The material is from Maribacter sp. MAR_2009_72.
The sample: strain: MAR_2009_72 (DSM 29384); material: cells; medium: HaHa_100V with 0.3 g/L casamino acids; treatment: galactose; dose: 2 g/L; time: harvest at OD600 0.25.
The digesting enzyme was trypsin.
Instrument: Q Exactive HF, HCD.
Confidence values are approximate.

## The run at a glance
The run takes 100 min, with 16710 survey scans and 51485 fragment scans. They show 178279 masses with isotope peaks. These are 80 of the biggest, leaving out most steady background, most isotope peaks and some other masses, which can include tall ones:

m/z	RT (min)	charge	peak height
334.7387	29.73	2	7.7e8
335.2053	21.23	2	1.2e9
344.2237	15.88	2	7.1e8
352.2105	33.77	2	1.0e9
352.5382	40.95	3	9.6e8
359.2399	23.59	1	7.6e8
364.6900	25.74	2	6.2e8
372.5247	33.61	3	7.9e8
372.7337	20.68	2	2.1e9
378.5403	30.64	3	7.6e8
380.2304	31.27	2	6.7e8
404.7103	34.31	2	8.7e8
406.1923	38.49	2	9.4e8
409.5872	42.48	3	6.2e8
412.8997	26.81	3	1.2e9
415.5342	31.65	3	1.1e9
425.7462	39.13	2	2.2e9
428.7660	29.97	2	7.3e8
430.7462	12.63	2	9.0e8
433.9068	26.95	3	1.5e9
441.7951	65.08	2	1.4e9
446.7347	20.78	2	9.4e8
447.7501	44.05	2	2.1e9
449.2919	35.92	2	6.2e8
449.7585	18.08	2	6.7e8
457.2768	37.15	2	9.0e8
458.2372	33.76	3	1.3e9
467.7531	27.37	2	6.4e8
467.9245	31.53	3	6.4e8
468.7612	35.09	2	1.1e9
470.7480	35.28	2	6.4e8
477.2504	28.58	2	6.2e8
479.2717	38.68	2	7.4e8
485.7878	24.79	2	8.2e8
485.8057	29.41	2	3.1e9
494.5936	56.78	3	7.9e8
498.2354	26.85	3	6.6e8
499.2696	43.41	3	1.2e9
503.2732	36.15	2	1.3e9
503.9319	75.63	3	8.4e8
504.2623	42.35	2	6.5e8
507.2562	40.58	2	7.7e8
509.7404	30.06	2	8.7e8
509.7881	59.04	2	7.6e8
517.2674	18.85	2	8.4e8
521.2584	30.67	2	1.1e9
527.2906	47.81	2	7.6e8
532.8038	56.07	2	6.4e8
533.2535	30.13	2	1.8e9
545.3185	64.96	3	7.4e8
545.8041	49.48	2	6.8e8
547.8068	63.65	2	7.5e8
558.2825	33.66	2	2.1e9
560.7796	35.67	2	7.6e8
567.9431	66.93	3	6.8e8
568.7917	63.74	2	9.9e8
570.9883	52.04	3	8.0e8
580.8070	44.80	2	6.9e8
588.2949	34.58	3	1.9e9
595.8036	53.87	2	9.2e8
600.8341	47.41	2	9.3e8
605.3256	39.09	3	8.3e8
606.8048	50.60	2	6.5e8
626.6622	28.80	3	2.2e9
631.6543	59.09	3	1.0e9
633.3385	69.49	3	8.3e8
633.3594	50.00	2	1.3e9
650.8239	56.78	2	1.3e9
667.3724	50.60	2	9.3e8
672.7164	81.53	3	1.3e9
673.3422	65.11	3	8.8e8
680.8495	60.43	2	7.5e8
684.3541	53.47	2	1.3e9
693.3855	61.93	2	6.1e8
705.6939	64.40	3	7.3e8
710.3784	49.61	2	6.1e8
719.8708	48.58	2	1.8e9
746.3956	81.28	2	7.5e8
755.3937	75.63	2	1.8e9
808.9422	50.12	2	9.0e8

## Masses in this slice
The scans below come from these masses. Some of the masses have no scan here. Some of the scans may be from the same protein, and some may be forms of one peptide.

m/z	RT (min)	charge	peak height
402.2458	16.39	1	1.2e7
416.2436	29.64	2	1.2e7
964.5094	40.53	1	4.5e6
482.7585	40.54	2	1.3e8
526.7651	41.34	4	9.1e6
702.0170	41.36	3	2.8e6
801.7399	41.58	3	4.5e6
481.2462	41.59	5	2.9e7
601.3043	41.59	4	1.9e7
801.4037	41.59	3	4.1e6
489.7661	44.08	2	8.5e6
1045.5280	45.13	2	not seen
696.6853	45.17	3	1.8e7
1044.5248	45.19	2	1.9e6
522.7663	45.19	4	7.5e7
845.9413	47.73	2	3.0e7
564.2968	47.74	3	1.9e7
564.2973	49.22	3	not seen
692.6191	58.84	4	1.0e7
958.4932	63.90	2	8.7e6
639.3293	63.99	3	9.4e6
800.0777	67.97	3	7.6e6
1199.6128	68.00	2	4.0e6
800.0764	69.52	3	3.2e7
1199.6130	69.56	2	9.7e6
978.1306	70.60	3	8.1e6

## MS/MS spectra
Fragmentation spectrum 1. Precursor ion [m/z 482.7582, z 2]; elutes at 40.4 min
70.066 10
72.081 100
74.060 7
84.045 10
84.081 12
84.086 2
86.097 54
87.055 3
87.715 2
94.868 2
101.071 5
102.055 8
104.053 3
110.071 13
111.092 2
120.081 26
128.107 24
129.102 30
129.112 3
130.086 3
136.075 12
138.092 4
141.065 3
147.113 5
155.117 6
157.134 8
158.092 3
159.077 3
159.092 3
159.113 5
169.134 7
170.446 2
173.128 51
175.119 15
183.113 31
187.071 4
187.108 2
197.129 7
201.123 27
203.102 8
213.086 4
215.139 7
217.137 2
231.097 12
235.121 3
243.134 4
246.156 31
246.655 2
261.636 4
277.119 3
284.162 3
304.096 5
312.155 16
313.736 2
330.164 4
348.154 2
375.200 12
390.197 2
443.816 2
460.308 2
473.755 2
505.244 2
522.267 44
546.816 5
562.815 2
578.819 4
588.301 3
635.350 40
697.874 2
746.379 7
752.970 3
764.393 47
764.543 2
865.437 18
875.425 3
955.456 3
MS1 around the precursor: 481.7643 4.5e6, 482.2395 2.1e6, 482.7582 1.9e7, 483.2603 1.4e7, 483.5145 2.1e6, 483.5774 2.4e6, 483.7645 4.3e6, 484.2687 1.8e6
Ion assignments: immonium V 72.081, immonium T 74.060, immonium E-H2O 84.045, immonium L/I 86.097, immonium E 102.055, immonium F 120.081, immonium R 129.112, y1-NH3 158.092, a2 173.128, y1 175.119, b2-H2O 183.113, b2 201.123, internal-TE-CO 203.102, internal-TE-H2O 213.086, internal-EL-CO 215.139, internal-TE 231.097, internal-EL 243.134, y2 246.156, y4++ 261.636, internal-FE 277.119, b3-H2O 312.155, b3 330.164, internal-FEA 348.154, y3 375.200, precursor-H2O++ 473.755, y4-NH3 505.244, y4 522.267, y5 635.350, y6-H2O 746.379, y6 764.393, y7 865.437
Top hit: VTELFEAR [high, 99%]
Source protein: DNA-directed RNA polymerase subunit beta' (rpoC, A0ABY0U333, Maribacter dokdonensis)

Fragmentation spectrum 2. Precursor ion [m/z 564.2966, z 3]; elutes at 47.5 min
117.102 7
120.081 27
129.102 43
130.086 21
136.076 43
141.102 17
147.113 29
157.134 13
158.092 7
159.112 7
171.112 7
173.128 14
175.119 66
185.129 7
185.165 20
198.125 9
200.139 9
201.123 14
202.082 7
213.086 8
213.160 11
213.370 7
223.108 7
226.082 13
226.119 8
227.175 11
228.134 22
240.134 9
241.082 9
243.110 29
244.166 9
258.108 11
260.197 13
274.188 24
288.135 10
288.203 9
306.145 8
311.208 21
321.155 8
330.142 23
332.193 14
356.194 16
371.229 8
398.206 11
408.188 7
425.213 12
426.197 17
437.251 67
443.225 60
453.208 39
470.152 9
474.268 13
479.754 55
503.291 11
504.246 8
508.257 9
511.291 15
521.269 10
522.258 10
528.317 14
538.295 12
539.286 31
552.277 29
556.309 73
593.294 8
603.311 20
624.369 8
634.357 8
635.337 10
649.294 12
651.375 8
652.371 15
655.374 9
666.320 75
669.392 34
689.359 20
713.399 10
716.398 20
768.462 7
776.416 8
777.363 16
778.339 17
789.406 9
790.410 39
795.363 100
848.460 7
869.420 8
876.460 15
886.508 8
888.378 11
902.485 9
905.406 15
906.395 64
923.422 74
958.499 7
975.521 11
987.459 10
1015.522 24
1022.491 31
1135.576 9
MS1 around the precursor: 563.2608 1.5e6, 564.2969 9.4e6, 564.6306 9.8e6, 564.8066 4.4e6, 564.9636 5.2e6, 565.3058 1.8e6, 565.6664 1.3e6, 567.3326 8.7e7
Ion assignments: immonium Y 136.076, y1-NH3 158.092, a2 173.128, y1 175.119, internal-LV-CO 185.165, internal-VQ-CO 200.139, b2 201.123, internal-SN 202.082, internal-LV 213.160, internal-IL 227.175, internal-VQ 228.134, internal-NQ 243.110, internal-QE 258.108, y2 274.188, internal-SNQ 330.142, internal-NQI 356.194, b4-H2O 425.213, b4-NH3 426.197, y3 437.251, b4 443.225, y7-H2O++ 453.208, a5 528.317, b5-H2O 538.295, b5-NH3 539.286, y4 552.277, b5 556.309, y5-NH3 649.294, b6-NH3 652.371, y5 666.320, b6 669.392, b7 768.462, y6-NH3 778.339, y13++ 789.406, y6 795.363, y7-H2O 905.406, y7-NH3 906.395, y7 923.422, y8 1022.491, y9 1135.576
Top hit: LSNQILVQENDYVR [high, 99%]
Source protein: DNA-directed RNA polymerase subunit beta' (rpoC, A0ABY0U333, Maribacter dokdonensis)

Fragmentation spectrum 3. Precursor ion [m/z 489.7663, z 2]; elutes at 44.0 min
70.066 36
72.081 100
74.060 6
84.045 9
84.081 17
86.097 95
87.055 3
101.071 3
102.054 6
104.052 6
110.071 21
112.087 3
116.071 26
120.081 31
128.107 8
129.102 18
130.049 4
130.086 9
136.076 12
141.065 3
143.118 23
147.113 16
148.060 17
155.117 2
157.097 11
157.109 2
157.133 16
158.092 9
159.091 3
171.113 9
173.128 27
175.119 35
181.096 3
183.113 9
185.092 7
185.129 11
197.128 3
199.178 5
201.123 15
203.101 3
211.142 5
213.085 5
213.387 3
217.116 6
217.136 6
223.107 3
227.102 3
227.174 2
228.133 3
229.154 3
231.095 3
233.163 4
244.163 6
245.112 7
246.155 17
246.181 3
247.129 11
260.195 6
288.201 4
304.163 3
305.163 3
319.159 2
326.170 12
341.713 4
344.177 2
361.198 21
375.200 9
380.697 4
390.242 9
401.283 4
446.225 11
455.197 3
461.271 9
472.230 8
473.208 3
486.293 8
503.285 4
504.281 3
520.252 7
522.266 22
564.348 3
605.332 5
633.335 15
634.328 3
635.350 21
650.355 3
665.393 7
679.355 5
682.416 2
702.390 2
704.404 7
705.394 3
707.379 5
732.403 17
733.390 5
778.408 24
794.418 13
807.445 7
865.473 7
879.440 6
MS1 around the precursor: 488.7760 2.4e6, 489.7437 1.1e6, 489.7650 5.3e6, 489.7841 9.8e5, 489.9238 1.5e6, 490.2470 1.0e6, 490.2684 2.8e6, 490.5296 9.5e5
Against scan 1, this peptide measures about 14.02 Da heavier. The peaks in common include that scan's b2, y1, y2, y3, y4 and y5. Moved by the same mass: scan 1's b3 to 344.177, y6 to 778.408.
Ion assignments: immonium V 72.081, immonium T 74.060, immonium E-H2O 84.045, immonium L/I 86.097, immonium E 102.054, immonium R-NH3 112.087, immonium F 120.081, y1-H2O 157.109, y1-NH3 158.092, a2 173.128, y1 175.119, b2-H2O 183.113, b2 201.123, internal-TE(me)-CO 217.116, internal-TE(me)-H2O 227.102, internal-TE(me) 245.112, y2 246.155, b3-H2O 326.170, b3 344.177, y3 375.200, y4 522.266, y5 635.350, y6 778.408
Top hit: VTE(me)LFEAR [fairly high, 90%]
Source protein: DNA-directed RNA polymerase subunit beta' (rpoC, A0ABY0U333, Maribacter dokdonensis)

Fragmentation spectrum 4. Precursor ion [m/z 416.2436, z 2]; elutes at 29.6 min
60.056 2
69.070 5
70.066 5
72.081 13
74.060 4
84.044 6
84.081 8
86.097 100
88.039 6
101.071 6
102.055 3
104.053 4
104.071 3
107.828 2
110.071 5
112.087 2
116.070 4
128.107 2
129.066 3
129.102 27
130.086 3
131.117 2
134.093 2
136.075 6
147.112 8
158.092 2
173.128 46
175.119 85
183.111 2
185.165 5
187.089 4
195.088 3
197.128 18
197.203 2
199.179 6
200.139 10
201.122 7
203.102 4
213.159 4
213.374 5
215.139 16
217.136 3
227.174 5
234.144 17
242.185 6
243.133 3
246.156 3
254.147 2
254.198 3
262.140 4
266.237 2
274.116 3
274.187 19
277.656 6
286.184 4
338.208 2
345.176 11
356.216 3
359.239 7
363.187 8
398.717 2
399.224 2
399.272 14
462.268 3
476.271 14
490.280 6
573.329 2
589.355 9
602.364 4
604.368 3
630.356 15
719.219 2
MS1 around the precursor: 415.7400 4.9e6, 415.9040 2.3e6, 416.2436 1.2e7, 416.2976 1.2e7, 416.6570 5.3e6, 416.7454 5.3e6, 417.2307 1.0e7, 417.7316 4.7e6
Ion assignments: immonium E-H2O 84.044, immonium K-NH3 84.081, immonium L/I 86.097, a1 102.055, y1-H2O 129.102, y1-NH3 130.086, y1 147.112, a2 215.139, y2 234.144, b2 243.133, b3-H2O 338.208, y3-H2O 345.176, b3 356.216, y3 363.187, y4 476.271, y5 589.355
Top hit: EIIIESK [fairly high, 85%]
Source protein: DNA-directed RNA polymerase subunit beta' (rpoC, A0ABY0U333, Maribacter dokdonensis)

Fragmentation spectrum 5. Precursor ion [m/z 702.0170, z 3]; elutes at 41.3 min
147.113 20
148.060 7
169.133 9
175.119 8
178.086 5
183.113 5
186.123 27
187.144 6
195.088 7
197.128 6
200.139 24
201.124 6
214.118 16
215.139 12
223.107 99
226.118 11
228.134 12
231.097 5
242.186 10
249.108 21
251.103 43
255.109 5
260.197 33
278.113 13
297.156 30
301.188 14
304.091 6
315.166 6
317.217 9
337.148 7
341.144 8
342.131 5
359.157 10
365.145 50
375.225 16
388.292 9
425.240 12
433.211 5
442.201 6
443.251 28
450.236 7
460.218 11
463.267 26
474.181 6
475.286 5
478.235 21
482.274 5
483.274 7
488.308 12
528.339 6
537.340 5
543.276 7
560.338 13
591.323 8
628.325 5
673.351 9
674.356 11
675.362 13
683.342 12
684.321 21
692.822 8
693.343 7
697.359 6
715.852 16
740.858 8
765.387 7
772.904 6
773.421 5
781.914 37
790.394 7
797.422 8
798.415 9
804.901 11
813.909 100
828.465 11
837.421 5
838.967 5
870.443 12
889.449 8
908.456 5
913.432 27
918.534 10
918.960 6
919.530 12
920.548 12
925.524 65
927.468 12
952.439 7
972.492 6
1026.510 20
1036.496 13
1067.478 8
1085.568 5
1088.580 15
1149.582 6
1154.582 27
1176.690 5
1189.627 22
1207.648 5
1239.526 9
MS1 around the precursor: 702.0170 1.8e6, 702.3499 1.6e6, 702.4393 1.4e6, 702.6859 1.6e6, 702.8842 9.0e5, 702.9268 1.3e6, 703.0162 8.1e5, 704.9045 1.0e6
Ion assignments: y1 147.113, a2 223.107, y2-H2O 242.186, b2 251.103, y2 260.197, a3 337.148, b3 365.145, y3 388.292, a4 450.236, b4-H2O 460.218, b4 478.235, y5 560.338, internal-PVGSHI 591.323, b6 674.356, y6 675.362, y13++ 715.852, y14++ 765.387, y15-CH4SO++ 781.914, y7 790.394, y15-H2O++ 804.901, y15++ 813.909, y16++ 870.443, y17-NH3++ 918.960, y17++ 927.468, y9-CH4SO 972.492, y9 1036.496, y10 1149.582
Top hit: SYNLPVGSHIM(ox)VDDGDKIK [high, 99%]
Source protein: DNA-directed RNA polymerase subunit beta' (rpoC, A0ABY0U333, Maribacter dokdonensis)

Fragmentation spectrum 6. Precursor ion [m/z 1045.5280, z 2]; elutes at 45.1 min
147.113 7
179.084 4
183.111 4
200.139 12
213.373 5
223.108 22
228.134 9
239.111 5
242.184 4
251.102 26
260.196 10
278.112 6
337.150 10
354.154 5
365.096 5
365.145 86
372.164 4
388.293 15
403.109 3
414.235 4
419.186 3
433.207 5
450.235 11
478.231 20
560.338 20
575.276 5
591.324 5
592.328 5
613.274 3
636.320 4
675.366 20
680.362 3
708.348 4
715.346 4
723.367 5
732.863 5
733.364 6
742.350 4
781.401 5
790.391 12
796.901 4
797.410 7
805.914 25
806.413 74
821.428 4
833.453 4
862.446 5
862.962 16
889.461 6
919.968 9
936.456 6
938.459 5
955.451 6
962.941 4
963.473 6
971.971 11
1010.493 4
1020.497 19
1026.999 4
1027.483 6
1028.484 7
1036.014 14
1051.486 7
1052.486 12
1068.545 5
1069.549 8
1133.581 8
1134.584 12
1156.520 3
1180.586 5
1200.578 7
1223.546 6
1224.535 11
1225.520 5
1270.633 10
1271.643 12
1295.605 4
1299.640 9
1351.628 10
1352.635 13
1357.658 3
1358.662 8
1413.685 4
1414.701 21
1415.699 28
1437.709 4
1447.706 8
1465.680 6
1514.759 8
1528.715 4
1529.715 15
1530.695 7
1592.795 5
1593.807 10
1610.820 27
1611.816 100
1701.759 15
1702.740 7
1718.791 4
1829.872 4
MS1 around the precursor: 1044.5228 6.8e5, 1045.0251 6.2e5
Ion assignments: y1 147.113, internal-NL-CO 200.139, a2 223.108, internal-NL 228.134, y2-H2O 242.184, b2 251.102, y2 260.196, internal-YN 278.112, a3 337.150, b3 365.145, y3 388.293, internal-DDGD 403.109, internal-GDKI 414.235, a4 450.235, b4 478.231, y5 560.338, b5 575.276, internal-PVGSHI 591.324, internal-PVGSHI 13C 592.328, y6 675.366, y7 790.391, y15-H2O++ 796.901, y15-NH3++ 797.410, y15++ 805.914, y15++ 13C 806.413, y16++ 862.446, y8 889.461, b9 955.451, b18-NH3++ 962.941, y9 1020.497, precursor-NH3++ 1036.014, b10 1068.545, b10 13C 1069.549, y10 1133.581, y10 13C 1134.584, y11 1270.633, y11 13C 1271.643, y12 1357.658, y12 13C 1358.662, b13 1413.685, y13 1414.701, y13 13C 1415.699, b14 1528.715, b14 13C 1529.715, y15-H2O 1592.795, y15-NH3 1593.807, y15 1610.820, y15 13C 1611.816
Top hit: SYNLPVGSHIMVDDGDKIK at M+2 [high, 99%]
Source protein: DNA-directed RNA polymerase subunit beta' (rpoC, A0ABY0U333, Maribacter dokdonensis)

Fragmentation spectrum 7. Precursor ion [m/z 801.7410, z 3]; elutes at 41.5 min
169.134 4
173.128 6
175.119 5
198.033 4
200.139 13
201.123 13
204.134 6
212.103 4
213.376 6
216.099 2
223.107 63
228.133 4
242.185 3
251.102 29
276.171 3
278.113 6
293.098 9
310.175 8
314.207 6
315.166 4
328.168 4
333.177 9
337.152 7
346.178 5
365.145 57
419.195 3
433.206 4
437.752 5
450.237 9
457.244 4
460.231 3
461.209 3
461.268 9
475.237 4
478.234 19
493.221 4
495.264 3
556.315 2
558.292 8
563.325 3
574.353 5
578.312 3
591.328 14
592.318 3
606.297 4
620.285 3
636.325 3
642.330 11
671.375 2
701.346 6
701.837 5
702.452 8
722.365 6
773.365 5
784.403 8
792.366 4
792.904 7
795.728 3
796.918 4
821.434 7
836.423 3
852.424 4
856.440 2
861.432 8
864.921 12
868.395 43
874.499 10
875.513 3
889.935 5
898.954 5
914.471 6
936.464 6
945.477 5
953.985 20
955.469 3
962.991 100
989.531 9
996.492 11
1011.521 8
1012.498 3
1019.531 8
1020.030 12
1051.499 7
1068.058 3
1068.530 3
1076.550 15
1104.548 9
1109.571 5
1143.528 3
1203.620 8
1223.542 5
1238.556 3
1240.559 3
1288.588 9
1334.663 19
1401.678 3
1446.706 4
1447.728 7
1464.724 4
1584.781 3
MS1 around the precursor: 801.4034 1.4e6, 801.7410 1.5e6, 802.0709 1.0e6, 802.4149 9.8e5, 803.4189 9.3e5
Ion assignments: internal-NL-CO 200.139, y2 204.134, a2 223.107, internal-NL 228.133, internal-KI 242.185, b2 251.102, internal-YN 278.113, y3-H2O 315.166, y3 333.177, a3 337.152, b3 365.145, y8++ 437.752, a4 450.237, b4-NH3 461.209, y4 461.268, b4 478.234, y9++ 495.264, y5 574.353, internal-PVGSHI 591.328, y6 702.452, y14-NH3++ 784.403, y14++ 792.904, precursor-NH3+++ 795.728, y15++ 836.423, y16++ 864.921, y8 874.499, y17++ 914.471, y18-H2O++ 953.985, b9 955.469, y18++ 962.991, y9 989.531, y19++ 1019.531, y19++ 13C 1020.030, y20-NH3++ 1068.058, b10 1068.530, y20++ 1076.550, y10 1104.548, y11 1203.620, y12 1334.663, y13 1447.728, y14 1584.781
Top hit: SYNLPVGSHIMVDDGDKIKEGK at M+1 [high, 99%]
Source protein: DNA-directed RNA polymerase subunit beta' (rpoC, A0ABY0U333, Maribacter dokdonensis)

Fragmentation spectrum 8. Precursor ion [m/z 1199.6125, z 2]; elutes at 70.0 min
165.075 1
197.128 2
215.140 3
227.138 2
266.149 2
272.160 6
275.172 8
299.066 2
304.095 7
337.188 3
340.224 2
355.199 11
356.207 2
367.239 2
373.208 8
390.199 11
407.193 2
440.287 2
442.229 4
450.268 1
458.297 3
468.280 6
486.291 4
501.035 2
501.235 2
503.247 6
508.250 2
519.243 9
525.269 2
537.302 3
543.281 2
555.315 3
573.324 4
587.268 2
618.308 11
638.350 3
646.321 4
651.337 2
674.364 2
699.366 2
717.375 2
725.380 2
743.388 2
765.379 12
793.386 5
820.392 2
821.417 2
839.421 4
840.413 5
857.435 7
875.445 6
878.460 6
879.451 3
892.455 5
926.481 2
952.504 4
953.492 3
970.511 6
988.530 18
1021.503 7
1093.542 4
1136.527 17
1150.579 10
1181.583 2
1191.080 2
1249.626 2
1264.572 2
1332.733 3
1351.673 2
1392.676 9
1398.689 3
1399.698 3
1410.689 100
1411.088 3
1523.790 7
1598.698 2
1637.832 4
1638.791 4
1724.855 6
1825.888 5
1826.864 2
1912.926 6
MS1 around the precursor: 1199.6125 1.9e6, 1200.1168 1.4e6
Ion assignments: internal-IT-H2O 197.128, internal-IT 215.140, b3 272.160, y3 275.172, b4-H2O 355.199, b4 373.208, y4 390.199, a5 458.297, b5-H2O 468.280, b5 486.291, y5-H2O 501.235, y5 519.243, b6-H2O 555.315, b6 573.324, y6 618.308, internal-PYGSQL 646.321, b7 674.364, b8-H2O 743.388, y7 765.379, b9-H2O 857.435, b9 875.445, y8 878.460, b10-H2O 970.511, b10 988.530, y10 1093.542, y11 1150.579, precursor-NH3++ 1191.080, y13 1410.689, y14 1523.790, y15 1637.832, y16 1724.855, y17 1825.888, y18 1912.926
Top hit: TGITLSTSNIPYGSQLFVEN(deam)GAK [high, 99%]
Source protein: DNA-directed RNA polymerase subunit beta' (rpoC, A0ABY0U333, Maribacter dokdonensis)

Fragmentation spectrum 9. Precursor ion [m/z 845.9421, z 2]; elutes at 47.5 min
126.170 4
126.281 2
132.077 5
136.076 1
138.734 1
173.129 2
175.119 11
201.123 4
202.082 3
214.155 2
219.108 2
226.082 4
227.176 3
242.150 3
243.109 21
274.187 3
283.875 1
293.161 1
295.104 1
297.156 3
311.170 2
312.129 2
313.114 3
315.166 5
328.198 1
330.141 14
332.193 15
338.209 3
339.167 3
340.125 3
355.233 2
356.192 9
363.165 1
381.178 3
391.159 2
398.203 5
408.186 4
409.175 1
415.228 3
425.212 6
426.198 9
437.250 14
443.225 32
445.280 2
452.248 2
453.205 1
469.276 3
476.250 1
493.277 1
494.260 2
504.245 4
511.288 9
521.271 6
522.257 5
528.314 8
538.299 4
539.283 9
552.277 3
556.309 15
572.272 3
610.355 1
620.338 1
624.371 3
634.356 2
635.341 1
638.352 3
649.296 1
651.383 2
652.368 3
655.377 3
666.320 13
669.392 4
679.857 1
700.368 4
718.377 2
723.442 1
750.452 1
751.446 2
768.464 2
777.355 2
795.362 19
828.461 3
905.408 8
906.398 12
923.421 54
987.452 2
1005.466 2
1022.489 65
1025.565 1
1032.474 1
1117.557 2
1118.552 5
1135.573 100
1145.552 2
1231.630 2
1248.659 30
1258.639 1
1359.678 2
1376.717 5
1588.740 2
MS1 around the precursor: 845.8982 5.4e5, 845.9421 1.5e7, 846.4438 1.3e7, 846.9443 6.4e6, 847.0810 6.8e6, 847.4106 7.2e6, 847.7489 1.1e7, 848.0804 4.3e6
The same neutral mass as scan 2, in a different charge state and at about the same time. Shared peaks include scan 2's y2, y3, y4, y5, y6, y7, y8 and y9.
Ion assignments: immonium Y 136.076, a2 173.129, y1 175.119, b2 201.123, internal-SN 202.082, internal-QI-CO 214.155, internal-IL 227.176, internal-QI 242.150, internal-NQ 243.109, y2 274.187, b3-H2O 297.156, internal-SNQ-H2O 312.129, b3 315.166, internal-SNQ 330.141, internal-QIL 355.233, internal-NQI 356.192, a4 415.228, b4-H2O 425.212, b4-NH3 426.198, y3 437.250, b4 443.225, y7-H2O++ 453.205, internal-NQIL 469.276, a5 528.314, b5-H2O 538.299, b5-NH3 539.283, y4 552.277, b5 556.309, y5-NH3 649.296, b6-H2O 651.383, b6-NH3 652.368, y5 666.320, b6 669.392, y11-H2O++ 679.857, b7-H2O 750.452, b7 768.464, y6-H2O 777.355, y6 795.362, y7-H2O 905.408, y7-NH3 906.398, y7 923.421, y8-NH3 1005.466, y8 1022.489, b9 1025.565, y9-H2O 1117.557, y9-NH3 1118.552, y9 1135.573, y10-NH3 1231.630, y10 1248.659, y11-NH3 1359.678, y11 1376.717
Top hit: LSNQILVQENDYVR [high, 99%]
Source protein: DNA-directed RNA polymerase subunit beta' (rpoC, A0ABY0U333, Maribacter dokdonensis)

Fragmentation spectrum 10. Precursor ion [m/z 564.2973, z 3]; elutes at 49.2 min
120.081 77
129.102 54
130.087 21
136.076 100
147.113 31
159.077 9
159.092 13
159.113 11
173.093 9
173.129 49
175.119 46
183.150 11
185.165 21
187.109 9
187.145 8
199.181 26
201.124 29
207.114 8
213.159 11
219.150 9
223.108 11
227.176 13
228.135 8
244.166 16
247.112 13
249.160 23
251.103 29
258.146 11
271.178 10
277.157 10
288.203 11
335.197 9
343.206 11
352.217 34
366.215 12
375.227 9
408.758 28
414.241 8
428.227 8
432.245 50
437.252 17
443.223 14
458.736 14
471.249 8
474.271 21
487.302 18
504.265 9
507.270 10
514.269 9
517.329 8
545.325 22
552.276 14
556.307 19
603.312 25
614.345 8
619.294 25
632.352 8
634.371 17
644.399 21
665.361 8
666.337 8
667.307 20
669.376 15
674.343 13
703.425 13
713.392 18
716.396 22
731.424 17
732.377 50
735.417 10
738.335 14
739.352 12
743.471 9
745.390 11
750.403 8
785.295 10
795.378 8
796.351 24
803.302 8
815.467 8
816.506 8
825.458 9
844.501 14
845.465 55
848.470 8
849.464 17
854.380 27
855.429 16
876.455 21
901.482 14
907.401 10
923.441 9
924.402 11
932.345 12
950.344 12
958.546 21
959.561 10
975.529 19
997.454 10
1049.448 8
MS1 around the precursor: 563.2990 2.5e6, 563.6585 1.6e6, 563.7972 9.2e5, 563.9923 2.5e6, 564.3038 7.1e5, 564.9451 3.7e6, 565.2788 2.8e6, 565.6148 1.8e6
The same neutral mass as scan 9, in a different charge state, but 2 min later. Shared peaks include scan 9's b2, b4, b5, y1, y3, y4 and y6.
Ion assignments: immonium Y 136.076, a2 173.129, y1 175.119, b2 201.124, y3 437.252, b4 443.223, y4 552.276, b5 556.307, y6 795.378
Top hit: LSNQILVQENDYVR [high, 98%]
Source protein: DNA-directed RNA polymerase subunit beta' (rpoC, A0ABY0U333, Maribacter dokdonensis)
Likely interfering peptide: RKPYSVILLDEVEK [z=3] - y1 147.113, y3 375.227, y4 504.265, y5 619.294, b5 632.352, b6 731.424, y6 732.377, b7 844.501, y7 845.465, y8 958.546

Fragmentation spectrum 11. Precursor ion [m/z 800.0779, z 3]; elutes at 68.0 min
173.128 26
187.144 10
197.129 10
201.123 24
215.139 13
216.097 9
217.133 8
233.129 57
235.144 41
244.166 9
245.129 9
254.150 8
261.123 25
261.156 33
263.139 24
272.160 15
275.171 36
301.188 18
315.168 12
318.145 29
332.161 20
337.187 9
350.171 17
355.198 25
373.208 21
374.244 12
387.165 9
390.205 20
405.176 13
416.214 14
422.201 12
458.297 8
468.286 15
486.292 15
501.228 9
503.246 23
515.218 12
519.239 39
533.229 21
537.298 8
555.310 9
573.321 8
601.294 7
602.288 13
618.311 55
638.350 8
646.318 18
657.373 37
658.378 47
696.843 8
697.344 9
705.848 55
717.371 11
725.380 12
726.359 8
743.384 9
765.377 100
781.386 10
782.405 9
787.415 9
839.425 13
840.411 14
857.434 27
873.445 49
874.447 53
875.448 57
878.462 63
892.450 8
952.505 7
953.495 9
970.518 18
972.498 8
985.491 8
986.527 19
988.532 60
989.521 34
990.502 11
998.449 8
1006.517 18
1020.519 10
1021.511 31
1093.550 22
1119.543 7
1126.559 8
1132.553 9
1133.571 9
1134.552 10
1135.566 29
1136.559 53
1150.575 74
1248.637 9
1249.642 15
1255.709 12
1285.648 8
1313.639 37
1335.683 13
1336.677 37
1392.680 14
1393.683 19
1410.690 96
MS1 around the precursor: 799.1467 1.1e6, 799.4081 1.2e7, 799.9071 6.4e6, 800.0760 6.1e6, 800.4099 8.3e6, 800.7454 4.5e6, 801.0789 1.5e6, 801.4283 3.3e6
The same neutral mass as scan 8, in a different charge state, but 2 min earlier. The peaks in common include scan 8's y3, y5, y6, y7, y8, y10, y11 and y13.
Ion assignments: internal-IT-CO 187.144, internal-IT-H2O 197.129, y2-NH3 201.123, internal-IT 215.139, internal-SQ 216.097, internal-PY-CO 233.129, a3 244.166, b3-H2O 254.150, internal-PY 261.123, b3 272.160, y3 275.171, internal-SNI 315.168, internal-PYG 318.145, b4-H2O 355.198, b4 373.208, internal-PYGS 405.176, internal-TSNI 416.214, a5 458.297, b5-H2O 468.286, b5 486.292, y5-H2O 501.228, y5 519.239, b6-H2O 555.310, b6 573.321, y6 618.311, internal-PYGSQL 646.318, y13-H2O++ 696.843, y13-H2O++ 13C 697.344, y13++ 705.848, y7 765.377, b9-H2O 857.434, b9 875.448, y8 878.462, b10-H2O 970.518, b10 988.532, y9 1006.517, y10 1093.550, y11-H2O 1132.553, y11 1150.575, b12 1248.637, y12 1313.639, y13 1410.690
Top hit: TGITLSTSNIPYGSQLFVEN(deam)GAK [high, 98%]
Source protein: DNA-directed RNA polymerase subunit beta' (rpoC, A0ABY0U333, Maribacter dokdonensis)

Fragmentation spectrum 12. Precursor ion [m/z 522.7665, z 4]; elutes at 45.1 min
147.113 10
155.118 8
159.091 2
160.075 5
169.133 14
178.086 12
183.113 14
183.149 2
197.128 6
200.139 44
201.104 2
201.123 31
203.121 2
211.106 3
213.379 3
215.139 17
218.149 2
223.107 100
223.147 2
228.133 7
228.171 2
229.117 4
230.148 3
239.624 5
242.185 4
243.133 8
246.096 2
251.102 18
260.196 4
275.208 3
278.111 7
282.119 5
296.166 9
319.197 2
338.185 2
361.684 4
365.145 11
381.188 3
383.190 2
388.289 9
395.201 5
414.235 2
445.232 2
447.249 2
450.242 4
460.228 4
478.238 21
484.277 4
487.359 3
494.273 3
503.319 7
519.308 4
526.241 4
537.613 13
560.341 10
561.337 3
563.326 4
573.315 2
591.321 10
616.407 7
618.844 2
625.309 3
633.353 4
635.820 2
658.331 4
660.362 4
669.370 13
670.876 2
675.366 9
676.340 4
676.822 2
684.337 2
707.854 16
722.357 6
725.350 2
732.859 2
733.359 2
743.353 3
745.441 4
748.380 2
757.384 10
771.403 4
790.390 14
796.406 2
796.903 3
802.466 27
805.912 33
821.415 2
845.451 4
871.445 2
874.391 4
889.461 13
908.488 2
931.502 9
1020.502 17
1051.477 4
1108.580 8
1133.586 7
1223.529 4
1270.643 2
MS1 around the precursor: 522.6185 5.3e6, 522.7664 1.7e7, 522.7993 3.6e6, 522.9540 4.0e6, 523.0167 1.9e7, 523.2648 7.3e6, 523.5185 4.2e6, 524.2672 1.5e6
Compared with scan 5, this peptide measures about 15.99 Da lighter. Recurring here: that scan's b2, b3, y1, y2, y3, y5, y6 and y7. Moved by the same mass, divided by the ion's charge: that scan's y9 to 1020.502, y10 to 1133.586, y13++ to 707.854, y14++ to 757.384, y15++ to 805.912.
Ion assignments: y1 147.113, internal-PV-CO 169.133, internal-PV 197.128, internal-NL-CO 200.139, a2 223.107, internal-NL 228.133, y2-H2O 242.185, b2 251.102, y2 260.196, internal-YN 278.111, internal-GSH 282.119, y6++ 338.185, b3 365.145, internal-VGSH 381.188, y3 388.289, internal-GSHI 395.201, internal-GDKI 414.235, y8++ 445.232, internal-PVGSH 478.238, y4 503.319, y15+++ 537.613, y5 560.341, internal-PVGSHI 591.321, y11++ 635.820, y6-NH3 658.331, y6 675.366, y13++ 707.854, y14-H2O++ 748.380, y14++ 757.384, y7 790.390, y15-H2O++ 796.903, y15++ 805.912, y8-H2O 871.445, y8 889.461, y9 1020.502, y10 1133.586, y11 1270.643
Top hit: SYNLPVGSHIMVDDGDKIK [high, 99%]
Source protein: DNA-directed RNA polymerase subunit beta' (rpoC, A0ABY0U333, Maribacter dokdonensis)

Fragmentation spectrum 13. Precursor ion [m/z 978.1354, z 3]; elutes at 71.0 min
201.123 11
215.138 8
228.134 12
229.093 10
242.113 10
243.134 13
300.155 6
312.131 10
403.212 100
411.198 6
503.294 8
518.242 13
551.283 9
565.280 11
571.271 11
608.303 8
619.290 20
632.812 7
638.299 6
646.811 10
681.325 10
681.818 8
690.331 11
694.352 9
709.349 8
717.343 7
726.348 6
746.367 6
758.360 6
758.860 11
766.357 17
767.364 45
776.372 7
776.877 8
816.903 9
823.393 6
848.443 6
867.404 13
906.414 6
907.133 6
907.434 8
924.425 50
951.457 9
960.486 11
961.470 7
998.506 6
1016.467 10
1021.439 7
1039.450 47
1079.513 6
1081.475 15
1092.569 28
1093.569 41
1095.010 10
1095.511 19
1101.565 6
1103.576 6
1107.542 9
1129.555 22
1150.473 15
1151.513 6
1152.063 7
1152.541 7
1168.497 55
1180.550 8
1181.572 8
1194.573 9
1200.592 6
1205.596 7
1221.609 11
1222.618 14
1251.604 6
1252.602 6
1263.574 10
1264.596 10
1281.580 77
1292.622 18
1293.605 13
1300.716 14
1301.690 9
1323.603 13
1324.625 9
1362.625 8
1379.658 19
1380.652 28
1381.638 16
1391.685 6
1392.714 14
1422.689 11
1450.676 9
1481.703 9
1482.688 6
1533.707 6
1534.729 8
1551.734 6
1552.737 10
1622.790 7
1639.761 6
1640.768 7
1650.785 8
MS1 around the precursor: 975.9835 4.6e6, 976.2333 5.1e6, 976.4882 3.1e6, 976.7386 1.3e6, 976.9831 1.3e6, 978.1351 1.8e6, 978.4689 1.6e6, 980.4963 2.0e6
Ion assignments: y4 551.283, y5 608.303, y6 709.349, y13-NH3++ 767.364, b8 961.470, y9 1081.475, y10 1194.573, b11-H2O 1200.592, y22++ 1292.622, y11 1323.603, b12 1381.638, y12 1422.689, y13-NH3 1533.707
Top hit: IAYENIEQGVTYQVEIDEQTGFQEK at M+1 [fairly high, 85%]
Source protein: DNA-directed RNA polymerase subunit beta' (rpoC, A0ABY0U333, Maribacter dokdonensis)

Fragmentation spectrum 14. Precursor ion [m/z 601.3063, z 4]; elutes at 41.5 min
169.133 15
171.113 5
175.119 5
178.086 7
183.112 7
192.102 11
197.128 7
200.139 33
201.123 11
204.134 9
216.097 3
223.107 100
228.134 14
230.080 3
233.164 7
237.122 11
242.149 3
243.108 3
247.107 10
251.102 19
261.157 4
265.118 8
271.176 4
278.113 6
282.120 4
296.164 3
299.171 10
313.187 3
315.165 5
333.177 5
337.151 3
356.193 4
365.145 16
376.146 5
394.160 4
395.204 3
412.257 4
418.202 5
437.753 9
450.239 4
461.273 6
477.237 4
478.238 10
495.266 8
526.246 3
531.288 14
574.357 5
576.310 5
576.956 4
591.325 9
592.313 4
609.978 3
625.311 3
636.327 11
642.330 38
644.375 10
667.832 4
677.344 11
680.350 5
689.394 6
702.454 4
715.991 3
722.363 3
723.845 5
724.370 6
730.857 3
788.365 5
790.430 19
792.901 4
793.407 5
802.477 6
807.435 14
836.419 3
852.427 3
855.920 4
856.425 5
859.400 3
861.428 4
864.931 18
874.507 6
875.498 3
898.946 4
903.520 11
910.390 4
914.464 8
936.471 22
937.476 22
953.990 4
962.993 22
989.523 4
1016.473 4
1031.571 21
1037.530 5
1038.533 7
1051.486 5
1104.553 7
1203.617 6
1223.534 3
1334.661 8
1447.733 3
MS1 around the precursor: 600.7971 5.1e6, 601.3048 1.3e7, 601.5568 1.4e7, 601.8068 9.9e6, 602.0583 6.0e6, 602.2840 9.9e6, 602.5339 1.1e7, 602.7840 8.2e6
Relative to scan 12, this peptide measures about 314.16 Da heavier. Shared peaks include scan 12's b2 and b3. Shifted by that mass: that scan's y1 to 461.273 (y4 here), y2 to 574.357 (y5 here), y3 to 702.454 (y6 here), y5 to 874.507 (y8 here), y6 to 989.523 (y9 here).
Ion assignments: internal-PV-CO 169.133, internal-PV 197.128, y2 204.134, a2 223.107, b2 251.102, internal-YN 278.113, internal-GSH 282.120, y3-H2O 315.165, y3 333.177, a3 337.151, b3 365.145, internal-GSHI 395.204, y8++ 437.753, y4 461.273, internal-PVGSH 478.238, y9++ 495.266, y5 574.357, y16+++ 576.956, internal-PVGSHI 591.325, y17+++ 609.978, y18+++ 642.330, y12++ 667.832, y6 702.454, y13++ 724.370, y14++ 792.901, y14++ 13C 793.407, y15++ 836.419, y16-H2O++ 855.920, y16-NH3++ 856.425, y16++ 864.931, y8 874.507, y17++ 914.464, y18-H2O++ 953.990, y18++ 962.993, y9 989.523, y10 1104.553, y11 1203.617, y12 1334.661, y13 1447.733
Top hit: SYNLPVGSHIMVDDGDKIKEGK [high, 99%]
Source protein: DNA-directed RNA polymerase subunit beta' (rpoC, A0ABY0U333, Maribacter dokdonensis)
Likely interfering peptide: AVGAIISNEISK [z=2] - b2 171.113, b3 228.134, b4 299.171, b5 412.257, y6 677.344, y7 790.430, y10 1031.571

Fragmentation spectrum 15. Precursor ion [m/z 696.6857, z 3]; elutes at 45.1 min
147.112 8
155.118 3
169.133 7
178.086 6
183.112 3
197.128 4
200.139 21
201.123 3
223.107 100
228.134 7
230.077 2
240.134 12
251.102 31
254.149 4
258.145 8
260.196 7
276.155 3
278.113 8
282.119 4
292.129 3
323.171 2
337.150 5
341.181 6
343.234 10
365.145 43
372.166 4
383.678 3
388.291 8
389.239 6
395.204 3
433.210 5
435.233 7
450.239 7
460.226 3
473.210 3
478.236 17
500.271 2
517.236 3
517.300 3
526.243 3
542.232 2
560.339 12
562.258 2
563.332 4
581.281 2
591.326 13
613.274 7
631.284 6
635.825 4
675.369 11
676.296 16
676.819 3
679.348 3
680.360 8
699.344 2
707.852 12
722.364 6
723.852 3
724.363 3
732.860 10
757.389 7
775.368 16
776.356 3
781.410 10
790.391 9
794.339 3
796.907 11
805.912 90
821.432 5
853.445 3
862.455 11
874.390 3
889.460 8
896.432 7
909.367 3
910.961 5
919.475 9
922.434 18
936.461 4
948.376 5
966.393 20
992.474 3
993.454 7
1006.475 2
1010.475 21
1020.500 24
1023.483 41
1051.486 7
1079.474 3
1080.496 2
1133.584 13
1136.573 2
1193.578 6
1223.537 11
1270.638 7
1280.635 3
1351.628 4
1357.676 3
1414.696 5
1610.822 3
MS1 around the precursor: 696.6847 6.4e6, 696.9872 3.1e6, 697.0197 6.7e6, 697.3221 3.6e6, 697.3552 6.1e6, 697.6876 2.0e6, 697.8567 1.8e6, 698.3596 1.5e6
The same neutral mass as scan 12, at another charge and at about the same time. Shared peaks include that scan's y8, y9, y10, y11, y11++, y13++, y14++ and y15++.
Ion assignments: y1 147.112, internal-PV-CO 169.133, internal-PV 197.128, internal-NL-CO 200.139, a2 223.107, internal-NL 228.134, b2 251.102, internal-PVG 254.149, y2 260.196, internal-YN 278.113, internal-GSH 282.119, a3 337.150, internal-PVGS 341.181, b3 365.145, y3 388.291, internal-GSHI 395.204, y5 560.339, internal-PVGSHI 591.326, y11++ 635.825, y6 675.369, y13-NH3++ 699.344, y13++ 707.852, y14++ 757.389, y7 790.391, y15-H2O++ 796.907, y15++ 805.912, y16-H2O++ 853.445, y16++ 862.455, y8 889.460, y17-NH3++ 910.961, y17++ 919.475, y9 1020.500, y10 1133.584, y11 1270.638, b12-H2O 1280.635, y12 1357.676, y13 1414.696, y15 1610.822
Top hit: SYNLPVGSHIMVDDGDKIK [high, 99%]
Source protein: DNA-directed RNA polymerase subunit beta' (rpoC, A0ABY0U333, Maribacter dokdonensis)
Likely interfering peptide: SFHTSAYDGLNDTYQLEK [z=3] - y2 276.155, b3 372.166, y3 389.239, b4 473.210, y4 517.300, b6 631.284, y5 680.360, y6 781.410, b7 794.339, y7 896.432, b8 909.367, b9 966.393, y8 1010.475, b10 1079.474

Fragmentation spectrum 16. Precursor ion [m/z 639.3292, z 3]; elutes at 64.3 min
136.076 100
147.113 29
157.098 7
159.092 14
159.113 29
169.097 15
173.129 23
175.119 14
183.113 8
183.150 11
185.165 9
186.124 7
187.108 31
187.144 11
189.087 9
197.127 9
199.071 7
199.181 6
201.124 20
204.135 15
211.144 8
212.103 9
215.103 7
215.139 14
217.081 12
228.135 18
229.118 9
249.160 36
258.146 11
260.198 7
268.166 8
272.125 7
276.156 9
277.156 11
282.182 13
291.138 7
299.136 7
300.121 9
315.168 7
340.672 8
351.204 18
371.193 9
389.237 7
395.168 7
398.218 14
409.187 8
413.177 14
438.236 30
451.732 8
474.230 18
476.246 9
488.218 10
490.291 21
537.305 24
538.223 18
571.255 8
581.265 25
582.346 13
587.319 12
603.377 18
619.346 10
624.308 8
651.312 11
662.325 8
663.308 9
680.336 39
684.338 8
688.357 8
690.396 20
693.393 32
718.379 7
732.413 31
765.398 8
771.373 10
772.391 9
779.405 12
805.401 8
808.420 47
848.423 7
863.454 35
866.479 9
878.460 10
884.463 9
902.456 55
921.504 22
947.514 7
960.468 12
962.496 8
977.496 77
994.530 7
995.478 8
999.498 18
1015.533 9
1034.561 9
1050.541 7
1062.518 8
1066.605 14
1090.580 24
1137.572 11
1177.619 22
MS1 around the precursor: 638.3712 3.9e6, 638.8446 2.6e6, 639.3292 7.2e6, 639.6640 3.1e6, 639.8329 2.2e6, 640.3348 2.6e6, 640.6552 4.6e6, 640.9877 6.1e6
Ion assignments: y1 147.113, y2-H2O 186.124, y2-NH3 187.108, y2 204.135, b2 212.103, internal-PAV 268.166, internal-DGV 272.125, b3 299.136, y3 351.204, internal-DGVV 371.193, b4-H2O 395.168, b4 413.177, y4 438.236, y5 537.305, b6 581.265, y6-NH3 619.346, b7-H2O 662.325, b7-NH3 663.308, b7 680.336, y7 693.393, b8 779.405, y8 808.420, b9-H2O 848.423, y9 921.504, b10 995.478, y10 1050.541, y11 1137.572
Top hit: NPSNPAVVSEIDGVVSFGK [high, 99%]
Source protein: DNA-directed RNA polymerase subunit beta' (rpoC, A0ABY0U333, Maribacter dokdonensis)

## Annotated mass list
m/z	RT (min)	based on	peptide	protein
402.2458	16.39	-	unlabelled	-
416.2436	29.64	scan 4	EIIIESK	rpoC
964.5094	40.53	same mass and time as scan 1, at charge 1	VTELFEAR	rpoC
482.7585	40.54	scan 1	VTELFEAR	rpoC
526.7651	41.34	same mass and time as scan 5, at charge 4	SYNLPVGSHIM(ox)VDDGDKIK	rpoC
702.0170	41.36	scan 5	SYNLPVGSHIM(ox)VDDGDKIK	rpoC
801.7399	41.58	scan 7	SYNLPVGSHIMVDDGDKIKEGK at M+1	rpoC
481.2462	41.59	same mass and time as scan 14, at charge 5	SYNLPVGSHIMVDDGDKIKEGK	rpoC
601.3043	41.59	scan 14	SYNLPVGSHIMVDDGDKIKEGK	rpoC
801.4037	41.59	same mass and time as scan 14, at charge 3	SYNLPVGSHIMVDDGDKIKEGK	rpoC
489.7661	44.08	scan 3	VTE(me)LFEAR	rpoC
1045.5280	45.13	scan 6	SYNLPVGSHIMVDDGDKIK at M+2	rpoC
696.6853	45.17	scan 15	SYNLPVGSHIMVDDGDKIK	rpoC
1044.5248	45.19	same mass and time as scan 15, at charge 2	SYNLPVGSHIMVDDGDKIK	rpoC
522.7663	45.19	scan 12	SYNLPVGSHIMVDDGDKIK	rpoC
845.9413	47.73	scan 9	LSNQILVQENDYVR	rpoC
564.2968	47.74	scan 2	LSNQILVQENDYVR	rpoC
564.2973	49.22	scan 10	LSNQILVQENDYVR	rpoC
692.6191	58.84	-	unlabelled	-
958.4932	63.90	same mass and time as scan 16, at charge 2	NPSNPAVVSEIDGVVSFGK	rpoC
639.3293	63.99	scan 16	NPSNPAVVSEIDGVVSFGK	rpoC
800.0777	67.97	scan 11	TGITLSTSNIPYGSQLFVEN(deam)GAK	rpoC
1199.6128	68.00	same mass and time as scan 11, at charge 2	TGITLSTSNIPYGSQLFVEN(deam)GAK	rpoC
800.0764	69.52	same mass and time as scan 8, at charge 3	TGITLSTSNIPYGSQLFVEN(deam)GAK	rpoC
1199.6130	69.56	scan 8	TGITLSTSNIPYGSQLFVEN(deam)GAK	rpoC
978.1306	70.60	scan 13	IAYENIEQGVTYQVEIDEQTGFQEK at M+1	rpoC

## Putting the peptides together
- Scans 1, 2, 3, 4, 5, 6, 7, 8, 9, 10, 11, 12, 13, 14, 15 and 16: 8 peptides of DNA-directed RNA polymerase subunit beta' (rpoC, A0ABY0U333, Maribacter dokdonensis). These scans cover residues 1004-1026, 1051-1075, 1101-1122, 1144-1170, 1177-1183 and 1194-1207 of its 1432 residues.